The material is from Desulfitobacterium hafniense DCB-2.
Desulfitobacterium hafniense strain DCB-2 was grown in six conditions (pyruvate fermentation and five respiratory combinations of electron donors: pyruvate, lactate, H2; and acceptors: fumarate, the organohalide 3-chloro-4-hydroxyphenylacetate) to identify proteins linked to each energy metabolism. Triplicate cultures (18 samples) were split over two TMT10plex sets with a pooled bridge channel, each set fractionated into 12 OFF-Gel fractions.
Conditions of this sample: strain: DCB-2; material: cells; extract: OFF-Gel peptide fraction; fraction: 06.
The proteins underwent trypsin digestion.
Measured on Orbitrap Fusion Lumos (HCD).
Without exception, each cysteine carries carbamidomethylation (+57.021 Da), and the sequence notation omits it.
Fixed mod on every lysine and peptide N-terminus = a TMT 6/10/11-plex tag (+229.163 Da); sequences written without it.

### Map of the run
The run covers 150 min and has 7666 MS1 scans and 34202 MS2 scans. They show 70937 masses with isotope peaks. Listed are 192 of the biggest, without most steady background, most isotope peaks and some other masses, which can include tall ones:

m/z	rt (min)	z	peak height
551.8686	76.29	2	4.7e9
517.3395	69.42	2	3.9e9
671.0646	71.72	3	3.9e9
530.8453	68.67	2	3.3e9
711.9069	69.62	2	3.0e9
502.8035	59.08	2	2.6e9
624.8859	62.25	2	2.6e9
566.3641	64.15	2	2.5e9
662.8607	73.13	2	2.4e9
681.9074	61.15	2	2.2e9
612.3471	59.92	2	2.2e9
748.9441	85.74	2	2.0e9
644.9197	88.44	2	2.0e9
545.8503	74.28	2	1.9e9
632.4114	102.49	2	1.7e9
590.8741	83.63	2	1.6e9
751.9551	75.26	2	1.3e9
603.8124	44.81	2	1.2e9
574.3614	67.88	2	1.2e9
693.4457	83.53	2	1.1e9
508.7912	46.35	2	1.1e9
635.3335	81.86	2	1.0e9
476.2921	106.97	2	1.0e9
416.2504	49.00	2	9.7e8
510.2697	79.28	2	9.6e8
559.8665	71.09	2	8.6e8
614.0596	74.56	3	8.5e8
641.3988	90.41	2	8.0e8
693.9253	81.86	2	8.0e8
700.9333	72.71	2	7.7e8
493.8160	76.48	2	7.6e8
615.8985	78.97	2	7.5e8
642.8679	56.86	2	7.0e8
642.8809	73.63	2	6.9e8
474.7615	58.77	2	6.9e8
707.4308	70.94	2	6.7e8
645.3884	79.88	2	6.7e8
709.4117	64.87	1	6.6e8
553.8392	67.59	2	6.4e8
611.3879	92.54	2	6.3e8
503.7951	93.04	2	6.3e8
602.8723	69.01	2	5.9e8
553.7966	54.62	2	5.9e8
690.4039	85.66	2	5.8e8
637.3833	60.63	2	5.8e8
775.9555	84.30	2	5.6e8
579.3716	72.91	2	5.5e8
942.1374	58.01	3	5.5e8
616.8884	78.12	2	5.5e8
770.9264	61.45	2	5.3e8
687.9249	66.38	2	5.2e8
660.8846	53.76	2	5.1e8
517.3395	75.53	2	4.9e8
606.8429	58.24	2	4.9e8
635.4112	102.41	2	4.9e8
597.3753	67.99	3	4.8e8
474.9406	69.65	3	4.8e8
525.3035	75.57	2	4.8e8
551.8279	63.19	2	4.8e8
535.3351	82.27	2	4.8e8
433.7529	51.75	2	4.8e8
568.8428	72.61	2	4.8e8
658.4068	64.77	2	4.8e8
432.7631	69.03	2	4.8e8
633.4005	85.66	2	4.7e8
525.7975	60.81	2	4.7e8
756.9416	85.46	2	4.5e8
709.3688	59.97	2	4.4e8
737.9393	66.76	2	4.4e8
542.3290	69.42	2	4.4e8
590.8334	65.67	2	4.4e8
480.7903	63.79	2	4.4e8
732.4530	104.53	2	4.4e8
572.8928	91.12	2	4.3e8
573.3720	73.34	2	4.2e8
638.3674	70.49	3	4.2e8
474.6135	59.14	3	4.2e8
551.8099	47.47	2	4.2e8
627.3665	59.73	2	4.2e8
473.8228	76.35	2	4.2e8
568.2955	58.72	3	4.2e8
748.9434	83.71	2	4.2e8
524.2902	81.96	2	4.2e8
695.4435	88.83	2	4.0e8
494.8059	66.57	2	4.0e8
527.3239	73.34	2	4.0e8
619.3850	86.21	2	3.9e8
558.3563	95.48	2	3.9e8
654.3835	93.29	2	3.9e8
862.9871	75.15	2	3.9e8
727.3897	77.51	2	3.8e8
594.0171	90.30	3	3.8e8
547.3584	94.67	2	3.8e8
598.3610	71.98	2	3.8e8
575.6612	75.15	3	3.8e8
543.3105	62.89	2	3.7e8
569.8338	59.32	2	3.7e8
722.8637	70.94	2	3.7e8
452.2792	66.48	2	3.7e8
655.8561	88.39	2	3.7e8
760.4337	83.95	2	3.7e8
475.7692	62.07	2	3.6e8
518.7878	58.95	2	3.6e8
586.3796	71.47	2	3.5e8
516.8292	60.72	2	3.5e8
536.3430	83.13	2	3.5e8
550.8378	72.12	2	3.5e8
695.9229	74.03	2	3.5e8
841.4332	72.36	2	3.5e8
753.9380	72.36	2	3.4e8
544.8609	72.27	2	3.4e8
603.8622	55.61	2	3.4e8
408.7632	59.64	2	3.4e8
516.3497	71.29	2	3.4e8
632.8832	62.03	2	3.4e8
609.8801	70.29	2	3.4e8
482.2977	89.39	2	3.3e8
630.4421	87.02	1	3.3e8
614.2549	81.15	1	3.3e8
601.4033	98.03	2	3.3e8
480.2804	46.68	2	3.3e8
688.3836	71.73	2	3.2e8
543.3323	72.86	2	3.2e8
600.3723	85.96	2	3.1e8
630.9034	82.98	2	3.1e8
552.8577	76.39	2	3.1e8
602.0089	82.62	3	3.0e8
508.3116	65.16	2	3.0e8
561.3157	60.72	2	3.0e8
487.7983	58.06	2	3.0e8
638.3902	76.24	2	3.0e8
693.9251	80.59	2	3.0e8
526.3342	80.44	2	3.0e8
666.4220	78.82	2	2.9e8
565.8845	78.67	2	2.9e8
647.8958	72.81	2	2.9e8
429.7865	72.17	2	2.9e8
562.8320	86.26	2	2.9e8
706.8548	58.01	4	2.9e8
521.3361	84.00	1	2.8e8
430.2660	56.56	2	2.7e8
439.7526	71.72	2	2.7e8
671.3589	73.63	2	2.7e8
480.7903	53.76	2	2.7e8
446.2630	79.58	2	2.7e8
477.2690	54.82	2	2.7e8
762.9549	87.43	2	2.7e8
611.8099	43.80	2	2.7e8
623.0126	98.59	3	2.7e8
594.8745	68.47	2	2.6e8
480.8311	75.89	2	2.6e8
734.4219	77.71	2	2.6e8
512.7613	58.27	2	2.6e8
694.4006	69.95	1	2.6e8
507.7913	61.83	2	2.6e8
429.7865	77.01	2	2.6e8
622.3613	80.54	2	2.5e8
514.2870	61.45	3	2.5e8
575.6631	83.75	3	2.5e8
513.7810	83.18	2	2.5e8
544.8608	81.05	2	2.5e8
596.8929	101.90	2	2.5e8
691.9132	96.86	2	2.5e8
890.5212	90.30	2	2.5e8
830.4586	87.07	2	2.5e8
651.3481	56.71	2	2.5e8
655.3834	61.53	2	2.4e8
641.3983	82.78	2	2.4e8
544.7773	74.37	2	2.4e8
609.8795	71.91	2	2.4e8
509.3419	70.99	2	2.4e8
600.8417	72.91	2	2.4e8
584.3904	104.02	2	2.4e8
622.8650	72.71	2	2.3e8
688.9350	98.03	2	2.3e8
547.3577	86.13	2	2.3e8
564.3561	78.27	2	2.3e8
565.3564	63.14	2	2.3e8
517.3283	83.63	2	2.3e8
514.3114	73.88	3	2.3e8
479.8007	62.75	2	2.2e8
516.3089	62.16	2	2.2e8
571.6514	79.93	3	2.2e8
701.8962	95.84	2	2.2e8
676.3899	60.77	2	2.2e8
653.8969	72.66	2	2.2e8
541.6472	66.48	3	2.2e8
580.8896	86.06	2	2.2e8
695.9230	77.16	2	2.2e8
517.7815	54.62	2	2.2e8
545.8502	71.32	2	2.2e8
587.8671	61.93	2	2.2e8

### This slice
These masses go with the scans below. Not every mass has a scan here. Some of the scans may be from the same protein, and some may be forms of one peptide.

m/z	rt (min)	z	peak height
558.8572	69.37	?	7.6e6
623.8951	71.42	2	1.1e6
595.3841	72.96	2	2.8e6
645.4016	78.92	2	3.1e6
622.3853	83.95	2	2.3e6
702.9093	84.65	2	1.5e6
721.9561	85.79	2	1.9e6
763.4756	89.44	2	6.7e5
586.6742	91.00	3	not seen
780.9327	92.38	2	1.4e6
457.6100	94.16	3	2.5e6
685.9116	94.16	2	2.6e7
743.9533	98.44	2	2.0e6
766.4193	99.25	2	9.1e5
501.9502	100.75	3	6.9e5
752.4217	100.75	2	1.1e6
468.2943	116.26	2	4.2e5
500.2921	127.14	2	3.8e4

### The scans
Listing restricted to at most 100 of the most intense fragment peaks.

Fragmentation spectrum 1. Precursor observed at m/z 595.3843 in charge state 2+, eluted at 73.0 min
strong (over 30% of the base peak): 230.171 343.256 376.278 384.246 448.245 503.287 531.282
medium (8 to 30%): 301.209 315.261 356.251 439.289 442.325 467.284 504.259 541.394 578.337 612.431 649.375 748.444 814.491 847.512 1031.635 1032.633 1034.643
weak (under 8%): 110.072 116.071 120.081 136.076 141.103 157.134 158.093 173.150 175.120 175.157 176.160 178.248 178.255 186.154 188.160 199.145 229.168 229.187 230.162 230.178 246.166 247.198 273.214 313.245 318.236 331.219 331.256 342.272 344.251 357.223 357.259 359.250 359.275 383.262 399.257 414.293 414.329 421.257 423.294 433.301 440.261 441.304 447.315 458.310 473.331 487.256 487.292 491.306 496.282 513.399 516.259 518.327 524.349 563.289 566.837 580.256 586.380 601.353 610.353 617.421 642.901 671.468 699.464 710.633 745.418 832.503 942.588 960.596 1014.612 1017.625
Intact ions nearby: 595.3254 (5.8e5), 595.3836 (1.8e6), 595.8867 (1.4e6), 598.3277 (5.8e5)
Peptide candidates:
1) IVVASDK - 0.99
From: Type I phosphodiesterase/nucleotide pyrophosphatase (Dhaf_0625, B8FV45)
Fragment ions: 376.278 [y1]; 491.306 [y2]; 578.337 [y3]; 649.375 [y4]; 748.444 [y5]; 847.512 [y6]; 343.256 [b1]; 442.325 [b2]; 541.394 [b3]; 612.431 [b4]; 699.464 [b5]; 814.491 [b6]; 359.250 [y1-NH3]; 315.261 [a1]; 414.329 [a2]; 513.399 [a3]; 671.468 [a5]; 586.380 [prec-H2O²⁺]; 230.171 [tag ion]

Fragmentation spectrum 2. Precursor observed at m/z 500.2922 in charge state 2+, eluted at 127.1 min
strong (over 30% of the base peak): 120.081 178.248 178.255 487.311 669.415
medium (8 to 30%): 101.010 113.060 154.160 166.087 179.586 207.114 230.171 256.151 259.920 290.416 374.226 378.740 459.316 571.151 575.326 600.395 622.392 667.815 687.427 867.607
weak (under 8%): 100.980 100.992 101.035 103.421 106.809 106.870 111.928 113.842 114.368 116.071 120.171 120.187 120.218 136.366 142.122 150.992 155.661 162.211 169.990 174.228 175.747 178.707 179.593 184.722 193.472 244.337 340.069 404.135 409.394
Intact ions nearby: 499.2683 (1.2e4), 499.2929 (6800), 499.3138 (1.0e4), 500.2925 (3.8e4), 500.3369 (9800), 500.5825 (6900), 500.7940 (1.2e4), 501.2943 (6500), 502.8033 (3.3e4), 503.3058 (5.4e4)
Peptide candidates:
1) GSLLSFF - 0.95
From: Quaternary amine transport ATP-binding protein (Dhaf_2804, B8FXA9)
Fragment ions: 166.087 [y1]; 374.226 [b2]; 487.311 [b3]; 600.395 [b4]; 687.427 [b5]; 669.415 [b5-H2O]; 459.316 [a3]; 120.081 [immonium F]; 230.171 [tag ion]

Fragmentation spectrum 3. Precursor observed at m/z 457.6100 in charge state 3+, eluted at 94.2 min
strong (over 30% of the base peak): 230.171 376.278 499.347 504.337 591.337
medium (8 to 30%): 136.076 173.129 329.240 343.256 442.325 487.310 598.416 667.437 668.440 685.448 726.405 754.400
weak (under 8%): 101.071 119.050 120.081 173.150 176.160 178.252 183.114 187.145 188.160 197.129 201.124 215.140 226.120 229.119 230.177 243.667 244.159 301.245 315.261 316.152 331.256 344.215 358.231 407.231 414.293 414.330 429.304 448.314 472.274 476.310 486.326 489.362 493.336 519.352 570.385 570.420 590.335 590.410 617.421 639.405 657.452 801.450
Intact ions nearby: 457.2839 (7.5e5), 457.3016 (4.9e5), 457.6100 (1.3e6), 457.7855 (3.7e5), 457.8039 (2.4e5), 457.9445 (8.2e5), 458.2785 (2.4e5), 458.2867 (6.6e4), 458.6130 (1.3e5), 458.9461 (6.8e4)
Peptide candidates:
1) VFDYIQK - 0.98
From: Rhamnan synthesis F (Dhaf_4462, B8FVR3)
Fragment ions: 376.278 [y1]; 504.337 [y2]; 617.421 [y3]; 329.240 [b1]; 476.310 [b2]; 591.337 [b3]; 754.400 [b4]; 486.326 [y2-H2O]; 487.310 [y2-NH3]; 244.159 [y2-NH3²⁺]; 301.245 [a1]; 448.314 [a2]; 726.405 [a4]; 101.071 [immonium Q]; 120.081 [immonium F]; 136.076 [immonium Y]; 230.171 [tag ion]

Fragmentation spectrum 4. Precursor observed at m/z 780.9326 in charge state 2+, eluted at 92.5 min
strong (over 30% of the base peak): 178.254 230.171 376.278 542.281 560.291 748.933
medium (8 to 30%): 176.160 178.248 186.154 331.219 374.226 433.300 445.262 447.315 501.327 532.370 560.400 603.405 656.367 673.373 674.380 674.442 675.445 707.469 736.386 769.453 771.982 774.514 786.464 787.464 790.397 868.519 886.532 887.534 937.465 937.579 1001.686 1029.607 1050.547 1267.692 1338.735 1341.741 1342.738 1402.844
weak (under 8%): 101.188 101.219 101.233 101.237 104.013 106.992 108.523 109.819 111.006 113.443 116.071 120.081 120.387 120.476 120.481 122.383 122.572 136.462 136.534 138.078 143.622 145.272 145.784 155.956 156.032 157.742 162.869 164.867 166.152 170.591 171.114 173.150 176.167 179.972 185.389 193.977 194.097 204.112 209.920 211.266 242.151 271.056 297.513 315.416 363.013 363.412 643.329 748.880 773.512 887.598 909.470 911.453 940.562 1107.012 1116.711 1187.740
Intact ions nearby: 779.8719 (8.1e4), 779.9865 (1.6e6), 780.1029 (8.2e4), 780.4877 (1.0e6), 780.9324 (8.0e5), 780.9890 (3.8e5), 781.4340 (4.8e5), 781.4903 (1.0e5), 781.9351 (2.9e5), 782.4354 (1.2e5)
Peptide candidates:
1) TNDM[+15.9949]FFLAK - 0.99
From: Methyltransferase type 11 (Dhaf_0981, B8FYF4)
Fragment ions: 376.278 [y1]; 447.315 [y2]; 560.400 [y3]; 707.469 [y4]; 331.219 [b1]; 445.262 [b2]; 560.291 [b3]; 937.579 [y6-CH4SO]; 542.281 [b3-H2O]; 643.329 [b4-CH4SO]; 790.397 [b5-CH4SO]; 937.465 [b6-CH4SO]; 1050.547 [b7-CH4SO]; 748.933 [prec-CH4SO²⁺]; 120.081 [immonium F]; 230.171 [tag ion]

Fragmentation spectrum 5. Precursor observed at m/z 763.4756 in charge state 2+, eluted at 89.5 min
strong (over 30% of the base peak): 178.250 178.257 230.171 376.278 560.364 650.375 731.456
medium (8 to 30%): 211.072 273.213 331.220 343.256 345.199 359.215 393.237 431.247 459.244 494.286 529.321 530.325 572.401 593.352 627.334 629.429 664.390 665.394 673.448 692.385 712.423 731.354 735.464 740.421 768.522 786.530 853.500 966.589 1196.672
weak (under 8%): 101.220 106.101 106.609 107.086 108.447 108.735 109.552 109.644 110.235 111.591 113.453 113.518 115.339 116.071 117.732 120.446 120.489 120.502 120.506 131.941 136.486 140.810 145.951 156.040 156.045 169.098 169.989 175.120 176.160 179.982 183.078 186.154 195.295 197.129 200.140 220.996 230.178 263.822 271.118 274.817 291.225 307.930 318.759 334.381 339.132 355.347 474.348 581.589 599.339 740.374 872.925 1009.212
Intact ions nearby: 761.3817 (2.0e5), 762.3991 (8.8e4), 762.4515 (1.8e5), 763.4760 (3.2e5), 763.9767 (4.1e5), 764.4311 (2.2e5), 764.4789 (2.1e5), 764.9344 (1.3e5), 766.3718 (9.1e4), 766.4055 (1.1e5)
Peptide candidates:
1) DNPAIILPSK - 0.99
From: Quaternary amine transport ATP-binding protein (Dhaf_2804, B8FXA9)
Fragment ions: 376.278 [y1]; 560.364 [y3]; 673.448 [y4]; 786.530 [y5]; 345.199 [b1]; 459.244 [b2]; 627.334 [b4]; 740.421 [b5]; 853.500 [b6]; 966.589 [b7]; 768.522 [y5-H2O]; 431.247 [a2]; 599.339 [a4]; 712.423 [a5]; 230.171 [tag ion]

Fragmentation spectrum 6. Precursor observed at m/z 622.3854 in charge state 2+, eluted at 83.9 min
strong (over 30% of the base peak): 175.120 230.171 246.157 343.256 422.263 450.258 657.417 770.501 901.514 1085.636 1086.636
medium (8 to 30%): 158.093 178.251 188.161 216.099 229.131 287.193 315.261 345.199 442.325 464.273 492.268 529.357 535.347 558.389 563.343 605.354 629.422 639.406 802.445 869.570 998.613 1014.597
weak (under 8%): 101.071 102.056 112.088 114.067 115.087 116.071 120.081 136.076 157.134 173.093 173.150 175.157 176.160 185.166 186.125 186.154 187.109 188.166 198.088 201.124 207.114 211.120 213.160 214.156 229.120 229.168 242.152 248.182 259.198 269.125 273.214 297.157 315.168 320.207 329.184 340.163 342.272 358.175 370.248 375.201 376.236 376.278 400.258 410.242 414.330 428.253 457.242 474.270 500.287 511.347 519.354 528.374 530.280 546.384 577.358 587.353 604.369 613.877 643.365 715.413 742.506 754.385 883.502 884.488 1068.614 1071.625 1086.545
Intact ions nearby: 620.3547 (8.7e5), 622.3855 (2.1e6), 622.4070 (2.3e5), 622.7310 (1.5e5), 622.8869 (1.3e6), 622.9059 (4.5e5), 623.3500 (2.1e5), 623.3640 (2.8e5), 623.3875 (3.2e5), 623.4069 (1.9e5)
Peptide candidates:
1) IVSQIVEAR - 0.99
From: Transcriptional regulator, XRE family (Dhaf_4562, B8FWR5)
Fragment ions: 175.120 [y1]; 246.157 [y2]; 375.201 [y3]; 474.270 [y4]; 587.353 [y5]; 715.413 [y6]; 802.445 [y7]; 901.514 [y8]; 343.256 [b1]; 442.325 [b2]; 529.357 [b3]; 657.417 [b4]; 770.501 [b5]; 869.570 [b6]; 998.613 [b7]; 158.093 [y1-NH3]; 229.131 [y2-NH3]; 358.175 [y3-NH3]; 457.242 [y4-NH3]; 883.502 [y8-H2O]; 884.488 [y8-NH3]; 511.347 [b3-H2O]; 639.406 [b4-H2O]; 315.261 [a1]; 414.330 [a2]; 629.422 [a4]; 742.506 [a5]; 613.877 [prec-NH3²⁺]; 297.157 [internal-VSQ-H2O]; 315.168 [internal-VSQ]; 329.184 [internal-SQI]; 428.253 [internal-VSQI]; 101.071 [immonium Q]; 102.056 [immonium E]; 112.088 [immonium R-NH3]; 230.171 [tag ion]

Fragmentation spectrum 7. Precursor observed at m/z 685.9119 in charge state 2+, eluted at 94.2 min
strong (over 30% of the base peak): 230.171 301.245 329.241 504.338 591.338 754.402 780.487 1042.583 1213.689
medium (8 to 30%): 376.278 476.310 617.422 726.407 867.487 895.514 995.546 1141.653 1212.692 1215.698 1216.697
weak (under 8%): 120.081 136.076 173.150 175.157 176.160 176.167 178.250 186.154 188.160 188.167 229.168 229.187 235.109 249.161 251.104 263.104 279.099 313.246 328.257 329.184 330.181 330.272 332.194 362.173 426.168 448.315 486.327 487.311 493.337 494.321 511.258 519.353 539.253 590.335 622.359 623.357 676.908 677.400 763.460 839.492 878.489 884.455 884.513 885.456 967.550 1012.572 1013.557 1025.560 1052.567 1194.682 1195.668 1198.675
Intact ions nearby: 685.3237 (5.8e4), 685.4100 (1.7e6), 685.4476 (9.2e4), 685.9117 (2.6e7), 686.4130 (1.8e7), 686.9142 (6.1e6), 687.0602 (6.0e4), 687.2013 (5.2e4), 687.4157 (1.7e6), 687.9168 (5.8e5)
The same neutral mass as scan 3, in a different charge state and at about the same time. Recurring here: that scan's b1, b2, b3, b4, y1, y2 and y3.
Peptide candidates:
1) VFDYIQK - 0.99
From: Rhamnan synthesis F (Dhaf_4462, B8FVR3)
Fragment ions: 376.278 [y1]; 504.338 [y2]; 617.422 [y3]; 780.487 [y4]; 895.514 [y5]; 1042.583 [y6]; 329.241 [b1]; 476.310 [b2]; 591.338 [b3]; 754.402 [b4]; 867.487 [b5]; 995.546 [b6]; 486.327 [y2-H2O]; 487.311 [y2-NH3]; 763.460 [y4-NH3]; 878.489 [y5-NH3]; 1025.560 [y6-NH3]; 301.245 [a1]; 448.315 [a2]; 726.407 [a4]; 839.492 [a5]; 967.550 [a6]; 676.908 [prec-H2O²⁺]; 677.400 [prec-NH3²⁺]; 235.109 [internal-FD-CO]; 251.104 [internal-DY-CO]; 263.104 [internal-FD]; 279.099 [internal-DY]; 426.168 [internal-FDY]; 539.253 [internal-FDYI]; 120.081 [immonium F]; 136.076 [immonium Y]; 230.171 [tag ion]

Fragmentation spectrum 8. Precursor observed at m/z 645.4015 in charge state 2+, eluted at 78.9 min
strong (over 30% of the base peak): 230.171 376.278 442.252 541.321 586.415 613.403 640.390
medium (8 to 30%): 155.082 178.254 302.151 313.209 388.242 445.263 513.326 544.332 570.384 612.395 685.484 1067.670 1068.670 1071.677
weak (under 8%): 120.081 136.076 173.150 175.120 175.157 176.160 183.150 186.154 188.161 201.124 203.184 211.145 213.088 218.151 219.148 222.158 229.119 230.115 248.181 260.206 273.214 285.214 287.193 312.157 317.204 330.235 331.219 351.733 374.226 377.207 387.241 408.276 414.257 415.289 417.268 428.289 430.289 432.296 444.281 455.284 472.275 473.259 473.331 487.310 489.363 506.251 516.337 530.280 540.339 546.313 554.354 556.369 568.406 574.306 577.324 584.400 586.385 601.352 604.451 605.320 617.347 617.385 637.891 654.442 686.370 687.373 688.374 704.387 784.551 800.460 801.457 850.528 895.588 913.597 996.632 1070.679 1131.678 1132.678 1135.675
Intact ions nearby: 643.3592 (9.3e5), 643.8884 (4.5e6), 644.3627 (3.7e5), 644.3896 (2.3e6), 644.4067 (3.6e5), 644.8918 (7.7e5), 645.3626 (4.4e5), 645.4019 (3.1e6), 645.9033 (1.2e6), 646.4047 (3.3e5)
Peptide candidates:
1) M[+15.9949]EVVPLK - 0.99
From: Cys-tRNA(Pro)/Cys-tRNA(Cys) deacylase (Dhaf_4879, B8G0D7)
Fragment ions: 376.278 [y1]; 489.363 [y2]; 586.415 [y3]; 685.484 [y4]; 784.551 [y5]; 913.597 [y6]; 377.207 [b1]; 506.251 [b2]; 605.320 [b3]; 704.387 [b4]; 568.406 [y3-H2O]; 895.588 [y6-H2O]; 442.252 [b2-CH4SO]; 541.321 [b3-CH4SO]; 640.390 [b4-CH4SO]; 850.528 [b6-CH4SO]; 577.324 [a3]; 613.403 [prec-CH4SO²⁺]; 230.171 [tag ion]

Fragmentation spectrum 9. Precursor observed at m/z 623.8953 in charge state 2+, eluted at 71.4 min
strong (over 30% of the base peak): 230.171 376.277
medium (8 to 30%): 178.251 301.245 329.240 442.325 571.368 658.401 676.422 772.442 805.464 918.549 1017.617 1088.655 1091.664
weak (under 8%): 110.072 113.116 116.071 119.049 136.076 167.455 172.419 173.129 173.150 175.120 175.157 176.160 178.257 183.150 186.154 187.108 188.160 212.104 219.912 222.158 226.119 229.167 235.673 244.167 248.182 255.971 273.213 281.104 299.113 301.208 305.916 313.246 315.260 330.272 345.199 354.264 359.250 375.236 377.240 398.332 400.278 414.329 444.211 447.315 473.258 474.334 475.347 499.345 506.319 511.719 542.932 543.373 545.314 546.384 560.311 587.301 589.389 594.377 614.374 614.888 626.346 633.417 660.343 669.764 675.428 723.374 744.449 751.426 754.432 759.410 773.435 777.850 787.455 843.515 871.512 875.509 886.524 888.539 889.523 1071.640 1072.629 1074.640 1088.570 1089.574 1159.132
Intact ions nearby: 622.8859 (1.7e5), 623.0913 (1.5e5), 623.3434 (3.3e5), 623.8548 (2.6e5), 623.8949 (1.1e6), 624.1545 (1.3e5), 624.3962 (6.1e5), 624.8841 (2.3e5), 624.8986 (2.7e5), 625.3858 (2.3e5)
Peptide candidates:
1) VLESNVK - 0.99
From: Uncharacterized protein (Dhaf_3985, B8FSY2)
Fragment ions: 376.277 [y1]; 475.347 [y2]; 589.389 [y3]; 676.422 [y4]; 805.464 [y5]; 918.549 [y6]; 329.240 [b1]; 442.325 [b2]; 571.368 [b3]; 658.401 [b4]; 772.442 [b5]; 871.512 [b6]; 359.250 [y1-NH3]; 787.455 [y5-H2O]; 754.432 [b5-H2O]; 301.245 [a1]; 414.329 [a2]; 543.373 [a3]; 744.449 [a5]; 843.515 [a6]; 614.888 [prec-H2O²⁺]; 444.211 [internal-LESN]; 230.171 [tag ion]

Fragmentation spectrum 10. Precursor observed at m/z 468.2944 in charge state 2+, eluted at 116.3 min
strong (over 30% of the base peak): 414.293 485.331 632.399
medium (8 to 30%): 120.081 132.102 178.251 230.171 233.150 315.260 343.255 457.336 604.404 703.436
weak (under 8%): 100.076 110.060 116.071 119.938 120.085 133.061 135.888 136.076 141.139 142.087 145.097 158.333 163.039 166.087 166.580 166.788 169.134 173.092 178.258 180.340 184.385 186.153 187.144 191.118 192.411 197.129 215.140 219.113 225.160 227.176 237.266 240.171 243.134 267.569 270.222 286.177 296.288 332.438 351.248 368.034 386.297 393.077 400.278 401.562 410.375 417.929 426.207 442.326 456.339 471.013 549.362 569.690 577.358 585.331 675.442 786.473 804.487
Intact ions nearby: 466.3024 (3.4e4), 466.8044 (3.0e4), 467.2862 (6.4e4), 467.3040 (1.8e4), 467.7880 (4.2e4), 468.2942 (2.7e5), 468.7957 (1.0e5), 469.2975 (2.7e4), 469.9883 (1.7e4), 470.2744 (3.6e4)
Peptide candidates: unknown

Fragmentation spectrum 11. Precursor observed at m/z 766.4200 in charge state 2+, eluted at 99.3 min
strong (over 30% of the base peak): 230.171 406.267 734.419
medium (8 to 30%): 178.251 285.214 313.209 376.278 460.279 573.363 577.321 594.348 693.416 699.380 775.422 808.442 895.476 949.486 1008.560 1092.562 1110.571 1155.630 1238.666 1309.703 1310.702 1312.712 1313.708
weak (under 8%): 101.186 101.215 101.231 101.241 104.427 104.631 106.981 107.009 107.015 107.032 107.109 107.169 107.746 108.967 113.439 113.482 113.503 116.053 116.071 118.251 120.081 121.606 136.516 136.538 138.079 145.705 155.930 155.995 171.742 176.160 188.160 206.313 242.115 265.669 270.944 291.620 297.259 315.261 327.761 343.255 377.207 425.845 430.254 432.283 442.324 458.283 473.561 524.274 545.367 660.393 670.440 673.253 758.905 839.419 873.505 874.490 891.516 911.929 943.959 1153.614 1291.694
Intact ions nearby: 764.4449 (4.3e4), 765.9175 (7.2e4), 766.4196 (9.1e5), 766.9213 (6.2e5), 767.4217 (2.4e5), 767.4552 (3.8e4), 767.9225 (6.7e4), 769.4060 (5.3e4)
Peptide candidates:
1) M[+15.9949]FLSDVW[+31.9898]K - 0.90
From: Rhamnan synthesis F (Dhaf_4462, B8FVR3)
Fragment ions: 376.278 [y1]; 594.348 [y2]; 693.416 [y3]; 808.442 [y4]; 895.476 [y5]; 1008.560 [y6]; 1155.630 [y7]; 377.207 [b1]; 524.274 [b2]; 839.419 [b5]; 577.321 [y2-NH3]; 460.279 [b2-CH4SO]; 573.363 [b3-CH4SO]; 660.393 [b4-CH4SO]; 775.422 [b5-CH4SO]; 874.490 [b6-CH4SO]; 1092.562 [b7-CH4SO]; 734.419 [prec-CH4SO²⁺]; 120.081 [immonium F]; 230.171 [tag ion]

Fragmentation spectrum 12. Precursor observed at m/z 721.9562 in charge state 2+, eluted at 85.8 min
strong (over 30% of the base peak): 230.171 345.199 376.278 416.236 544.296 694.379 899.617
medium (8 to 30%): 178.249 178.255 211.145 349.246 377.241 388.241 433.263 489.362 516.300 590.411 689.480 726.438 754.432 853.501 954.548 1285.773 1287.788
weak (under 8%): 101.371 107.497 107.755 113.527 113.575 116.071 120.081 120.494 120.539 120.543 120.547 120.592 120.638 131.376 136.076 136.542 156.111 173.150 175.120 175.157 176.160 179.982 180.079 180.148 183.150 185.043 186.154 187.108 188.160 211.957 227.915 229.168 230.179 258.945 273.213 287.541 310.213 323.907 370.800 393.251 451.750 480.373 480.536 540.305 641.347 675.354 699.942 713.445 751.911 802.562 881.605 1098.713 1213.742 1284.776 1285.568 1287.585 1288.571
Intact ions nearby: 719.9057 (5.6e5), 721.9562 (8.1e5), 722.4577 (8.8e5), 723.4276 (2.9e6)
Peptide candidates:
1) DAQPLVTLK - 0.99
From: Type I phosphodiesterase/nucleotide pyrophosphatase (Dhaf_0625, B8FV45)
Fragment ions: 376.278 [y1]; 489.362 [y2]; 590.411 [y3]; 689.480 [y4]; 802.562 [y5]; 899.617 [y6]; 1098.713 [y8]; 345.199 [b1]; 416.236 [b2]; 544.296 [b3]; 641.347 [b4]; 754.432 [b5]; 853.501 [b6]; 954.548 [b7]; 881.605 [y6-H2O]; 388.241 [a2]; 516.300 [a3]; 726.438 [a5]; 713.445 [prec-NH3²⁺]; 183.150 [internal-PL-CO]; 211.145 [internal-PL]; 310.213 [internal-PLV]; 230.171 [tag ion]

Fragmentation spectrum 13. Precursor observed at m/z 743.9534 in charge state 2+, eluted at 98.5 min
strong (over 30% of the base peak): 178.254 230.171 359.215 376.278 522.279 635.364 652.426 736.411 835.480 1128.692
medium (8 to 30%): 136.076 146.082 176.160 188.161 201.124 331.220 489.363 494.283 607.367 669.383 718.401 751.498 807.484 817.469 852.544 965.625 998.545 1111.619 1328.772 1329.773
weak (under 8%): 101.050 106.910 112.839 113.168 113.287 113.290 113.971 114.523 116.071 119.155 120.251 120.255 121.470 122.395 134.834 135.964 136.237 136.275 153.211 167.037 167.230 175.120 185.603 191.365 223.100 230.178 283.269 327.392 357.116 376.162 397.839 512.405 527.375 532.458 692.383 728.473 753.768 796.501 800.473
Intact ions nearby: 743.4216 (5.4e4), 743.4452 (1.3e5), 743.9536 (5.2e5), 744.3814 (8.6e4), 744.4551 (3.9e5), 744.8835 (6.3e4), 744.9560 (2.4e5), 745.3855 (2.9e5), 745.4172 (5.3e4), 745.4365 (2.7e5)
Peptide candidates:
1) EYITVYLK - 0.99
From: Rhamnan synthesis F (Dhaf_4462, B8FVR3)
Fragment ions: 376.278 [y1]; 489.363 [y2]; 652.426 [y3]; 751.498 [y4]; 852.544 [y5]; 965.625 [y6]; 1128.692 [y7]; 359.215 [b1]; 522.279 [b2]; 635.364 [b3]; 736.411 [b4]; 835.480 [b5]; 998.545 [b6]; 718.401 [b4-H2O]; 817.469 [b5-H2O]; 331.220 [a1]; 494.283 [a2]; 607.367 [a3]; 807.484 [a5]; 201.124 [internal-TV]; 136.076 [immonium Y]; 230.171 [tag ion]

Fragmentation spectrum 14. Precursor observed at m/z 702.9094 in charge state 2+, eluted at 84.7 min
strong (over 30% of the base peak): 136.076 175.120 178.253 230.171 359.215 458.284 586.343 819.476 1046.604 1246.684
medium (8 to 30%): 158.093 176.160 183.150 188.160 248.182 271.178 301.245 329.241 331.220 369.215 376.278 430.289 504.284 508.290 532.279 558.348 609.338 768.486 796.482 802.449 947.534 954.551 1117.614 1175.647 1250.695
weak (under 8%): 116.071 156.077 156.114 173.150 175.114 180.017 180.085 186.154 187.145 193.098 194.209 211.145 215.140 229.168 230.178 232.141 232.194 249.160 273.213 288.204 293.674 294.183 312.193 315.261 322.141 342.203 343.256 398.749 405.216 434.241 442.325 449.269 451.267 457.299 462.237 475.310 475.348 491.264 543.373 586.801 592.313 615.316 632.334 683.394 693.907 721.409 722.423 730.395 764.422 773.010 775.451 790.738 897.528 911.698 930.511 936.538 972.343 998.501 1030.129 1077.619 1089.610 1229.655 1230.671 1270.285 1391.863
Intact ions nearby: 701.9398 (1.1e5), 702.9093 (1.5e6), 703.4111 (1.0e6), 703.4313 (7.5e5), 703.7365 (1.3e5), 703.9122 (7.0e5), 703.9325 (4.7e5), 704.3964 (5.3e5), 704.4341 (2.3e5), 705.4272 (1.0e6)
Peptide candidates:
1) EVQPLTGYIR - 0.99
From: Cys-tRNA(Pro)/Cys-tRNA(Cys) deacylase (Dhaf_4879, B8G0D7)
Fragment ions: 175.120 [y1]; 288.204 [y2]; 451.267 [y3]; 508.290 [y4]; 609.338 [y5]; 722.423 [y6]; 819.476 [y7]; 947.534 [y8]; 1046.604 [y9]; 359.215 [b1]; 458.284 [b2]; 586.343 [b3]; 683.394 [b4]; 796.482 [b5]; 897.528 [b6]; 954.551 [b7]; 1117.614 [b8]; 158.093 [y1-NH3]; 271.178 [y2-NH3]; 434.241 [y3-NH3]; 491.264 [y4-NH3]; 592.313 [y5-NH3]; 802.449 [y7-NH3]; 930.511 [y8-NH3]; 936.538 [b7-H2O]; 331.220 [a1]; 430.289 [a2]; 558.348 [a3]; 768.486 [a5]; 693.907 [prec-H2O²⁺]; 183.150 [internal-PL-CO]; 187.145 [internal-LT-CO]; 211.145 [internal-PL]; 215.140 [internal-LT]; 294.183 [internal-PLT-H2O]; 312.193 [internal-PLT]; 322.141 [internal-TGY]; 369.215 [internal-PLTG]; 532.279 [internal-PLTGY]; 136.076 [immonium Y]; 230.171 [tag ion]

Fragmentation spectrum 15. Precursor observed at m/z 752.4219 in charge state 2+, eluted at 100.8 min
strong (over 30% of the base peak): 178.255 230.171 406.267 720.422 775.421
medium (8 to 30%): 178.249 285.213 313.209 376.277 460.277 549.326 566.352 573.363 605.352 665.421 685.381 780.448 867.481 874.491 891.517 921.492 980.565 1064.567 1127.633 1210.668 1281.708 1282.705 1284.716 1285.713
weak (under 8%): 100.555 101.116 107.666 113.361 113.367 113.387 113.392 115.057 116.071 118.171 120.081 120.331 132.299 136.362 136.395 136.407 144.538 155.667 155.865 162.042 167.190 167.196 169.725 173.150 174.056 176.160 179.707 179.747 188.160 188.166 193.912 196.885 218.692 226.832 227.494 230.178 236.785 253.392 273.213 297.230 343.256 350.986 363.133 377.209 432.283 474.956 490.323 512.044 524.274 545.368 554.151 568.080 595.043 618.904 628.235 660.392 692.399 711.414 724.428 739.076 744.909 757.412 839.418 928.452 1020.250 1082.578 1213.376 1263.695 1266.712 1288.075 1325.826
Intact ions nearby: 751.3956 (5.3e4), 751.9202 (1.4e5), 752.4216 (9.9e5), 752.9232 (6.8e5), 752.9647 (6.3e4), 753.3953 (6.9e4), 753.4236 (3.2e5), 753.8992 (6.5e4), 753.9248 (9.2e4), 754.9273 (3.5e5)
Against scan 11, the neutral mass is about 28.00 Da lighter. Recurring here: scan 11's b1, b2, b5 and y1. Moved by the same mass: scan 11's y2 to 566.352, y3 to 665.421, y4 to 780.448, y5 to 867.481, y6 to 980.565.
Peptide candidates:
1) M[+15.9949]FLSDVW[+3.9949]K - 0.90
From: Rhamnan synthesis F (Dhaf_4462, B8FVR3)
Fragment ions: 376.277 [y1]; 566.352 [y2]; 665.421 [y3]; 780.448 [y4]; 867.481 [y5]; 980.565 [y6]; 1127.633 [y7]; 377.209 [b1]; 524.274 [b2]; 839.418 [b5]; 549.326 [y2-NH3]; 460.277 [b2-CH4SO]; 573.363 [b3-CH4SO]; 660.392 [b4-CH4SO]; 775.421 [b5-CH4SO]; 874.491 [b6-CH4SO]; 1064.567 [b7-CH4SO]; 720.422 [prec-CH4SO²⁺]; 120.081 [immonium F]; 230.171 [tag ion]

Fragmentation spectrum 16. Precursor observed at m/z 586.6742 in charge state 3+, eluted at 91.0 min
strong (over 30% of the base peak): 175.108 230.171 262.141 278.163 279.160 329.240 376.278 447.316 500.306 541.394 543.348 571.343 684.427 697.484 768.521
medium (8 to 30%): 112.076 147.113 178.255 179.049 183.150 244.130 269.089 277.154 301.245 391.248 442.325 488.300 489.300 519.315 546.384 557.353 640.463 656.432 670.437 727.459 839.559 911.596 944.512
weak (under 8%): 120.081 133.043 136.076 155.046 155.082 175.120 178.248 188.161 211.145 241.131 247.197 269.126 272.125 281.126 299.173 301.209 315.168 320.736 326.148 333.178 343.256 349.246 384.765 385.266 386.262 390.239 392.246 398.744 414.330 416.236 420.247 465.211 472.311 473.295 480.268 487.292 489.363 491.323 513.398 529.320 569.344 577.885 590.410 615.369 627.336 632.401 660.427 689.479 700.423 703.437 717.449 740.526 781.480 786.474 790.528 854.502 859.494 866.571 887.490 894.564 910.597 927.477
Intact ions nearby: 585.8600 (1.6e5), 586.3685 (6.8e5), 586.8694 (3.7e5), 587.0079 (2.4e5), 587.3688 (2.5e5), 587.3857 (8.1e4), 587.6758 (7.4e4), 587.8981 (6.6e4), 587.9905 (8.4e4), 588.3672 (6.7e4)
Peptide candidates:
1) VLDLGCGPGNVAK - 0.99
From: Methyltransferase type 11 (Dhaf_0981, B8FYF4)
Fragment ions: 376.278 [y1]; 447.316 [y2]; 546.384 [y3]; 660.427 [y4]; 717.449 [y5]; 329.240 [b1]; 442.325 [b2]; 557.353 [b3]; 670.437 [b4]; 727.459 [b5]; 887.490 [b6]; 944.512 [b7]; 700.423 [y5-NH3]; 854.502 [y7-NH3]; 301.245 [a1]; 414.330 [a2]; 859.494 [a6]; 133.043 [immonium C(cam)]; 230.171 [tag ion]

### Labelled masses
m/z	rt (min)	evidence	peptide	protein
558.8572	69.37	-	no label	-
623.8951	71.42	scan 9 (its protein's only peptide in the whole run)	VLESNVK	Uncharacterized protein (B8FSY2) (rests on one peptide)
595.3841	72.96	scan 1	IVVASDK	Type I phosphodiesterase/nucleotide pyrophosphatase (B8FV45)
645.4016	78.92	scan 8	M[+15.9949]EVVPLK	Cys-tRNA(Pro)/Cys-tRNA(Cys) deacylase (B8G0D7)
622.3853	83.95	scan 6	IVSQIVEAR	Transcriptional regulator, XRE family (B8FWR5)
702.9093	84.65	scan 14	EVQPLTGYIR	Cys-tRNA(Pro)/Cys-tRNA(Cys) deacylase (B8G0D7)
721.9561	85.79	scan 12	DAQPLVTLK	Type I phosphodiesterase/nucleotide pyrophosphatase (B8FV45)
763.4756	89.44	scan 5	DNPAIILPSK	Quaternary amine transport ATP-binding protein (B8FXA9)
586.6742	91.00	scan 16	VLDLGCGPGNVAK	Methyltransferase type 11 (B8FYF4)
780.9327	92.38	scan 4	TNDM[+15.9949]FFLAK	Methyltransferase type 11 (B8FYF4)
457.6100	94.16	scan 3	VFDYIQK	Rhamnan synthesis F (B8FVR3)
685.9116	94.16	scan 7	VFDYIQK	Rhamnan synthesis F (B8FVR3)
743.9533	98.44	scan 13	EYITVYLK	Rhamnan synthesis F (B8FVR3)
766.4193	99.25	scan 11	M[+15.9949]FLSDVW[+31.9898]K	Rhamnan synthesis F (B8FVR3)
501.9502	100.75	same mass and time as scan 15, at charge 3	M[+15.9949]FLSDVW[+3.9949]K	Rhamnan synthesis F (B8FVR3)
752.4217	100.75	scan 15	M[+15.9949]FLSDVW[+3.9949]K	Rhamnan synthesis F (B8FVR3)
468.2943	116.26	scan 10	no label	-
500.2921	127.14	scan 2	GSLLSFF	Quaternary amine transport ATP-binding protein (B8FXA9)

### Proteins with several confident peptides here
- Scans 1 and 12: 2 peptides of Type I phosphodiesterase/nucleotide pyrophosphatase (Dhaf_0625, B8FV45). These scans cover residues 158-164 and 289-297 of its 681 residues.
- Scans 2 and 5: 2 peptides of Quaternary amine transport ATP-binding protein (Dhaf_2804, B8FXA9). These scans cover residues 257-266 and 359-365 of its 379 residues.
- Scans 3, 7, 11, 13 and 15: 3 peptides of Rhamnan synthesis F (Dhaf_4462, B8FVR3). These scans cover residues 18-25, 145-152 and 240-246 of its 606 residues.
- Scans 4 and 16: 2 peptides of Methyltransferase type 11 (Dhaf_0981, B8FYF4). These scans cover residues 45-57 and 201-209 of its 221 residues.
- Scans 8 and 14: 2 peptides of Cys-tRNA(Pro)/Cys-tRNA(Cys) deacylase (Dhaf_4879, B8G0D7). These scans cover residues 87-103 of its 162 residues.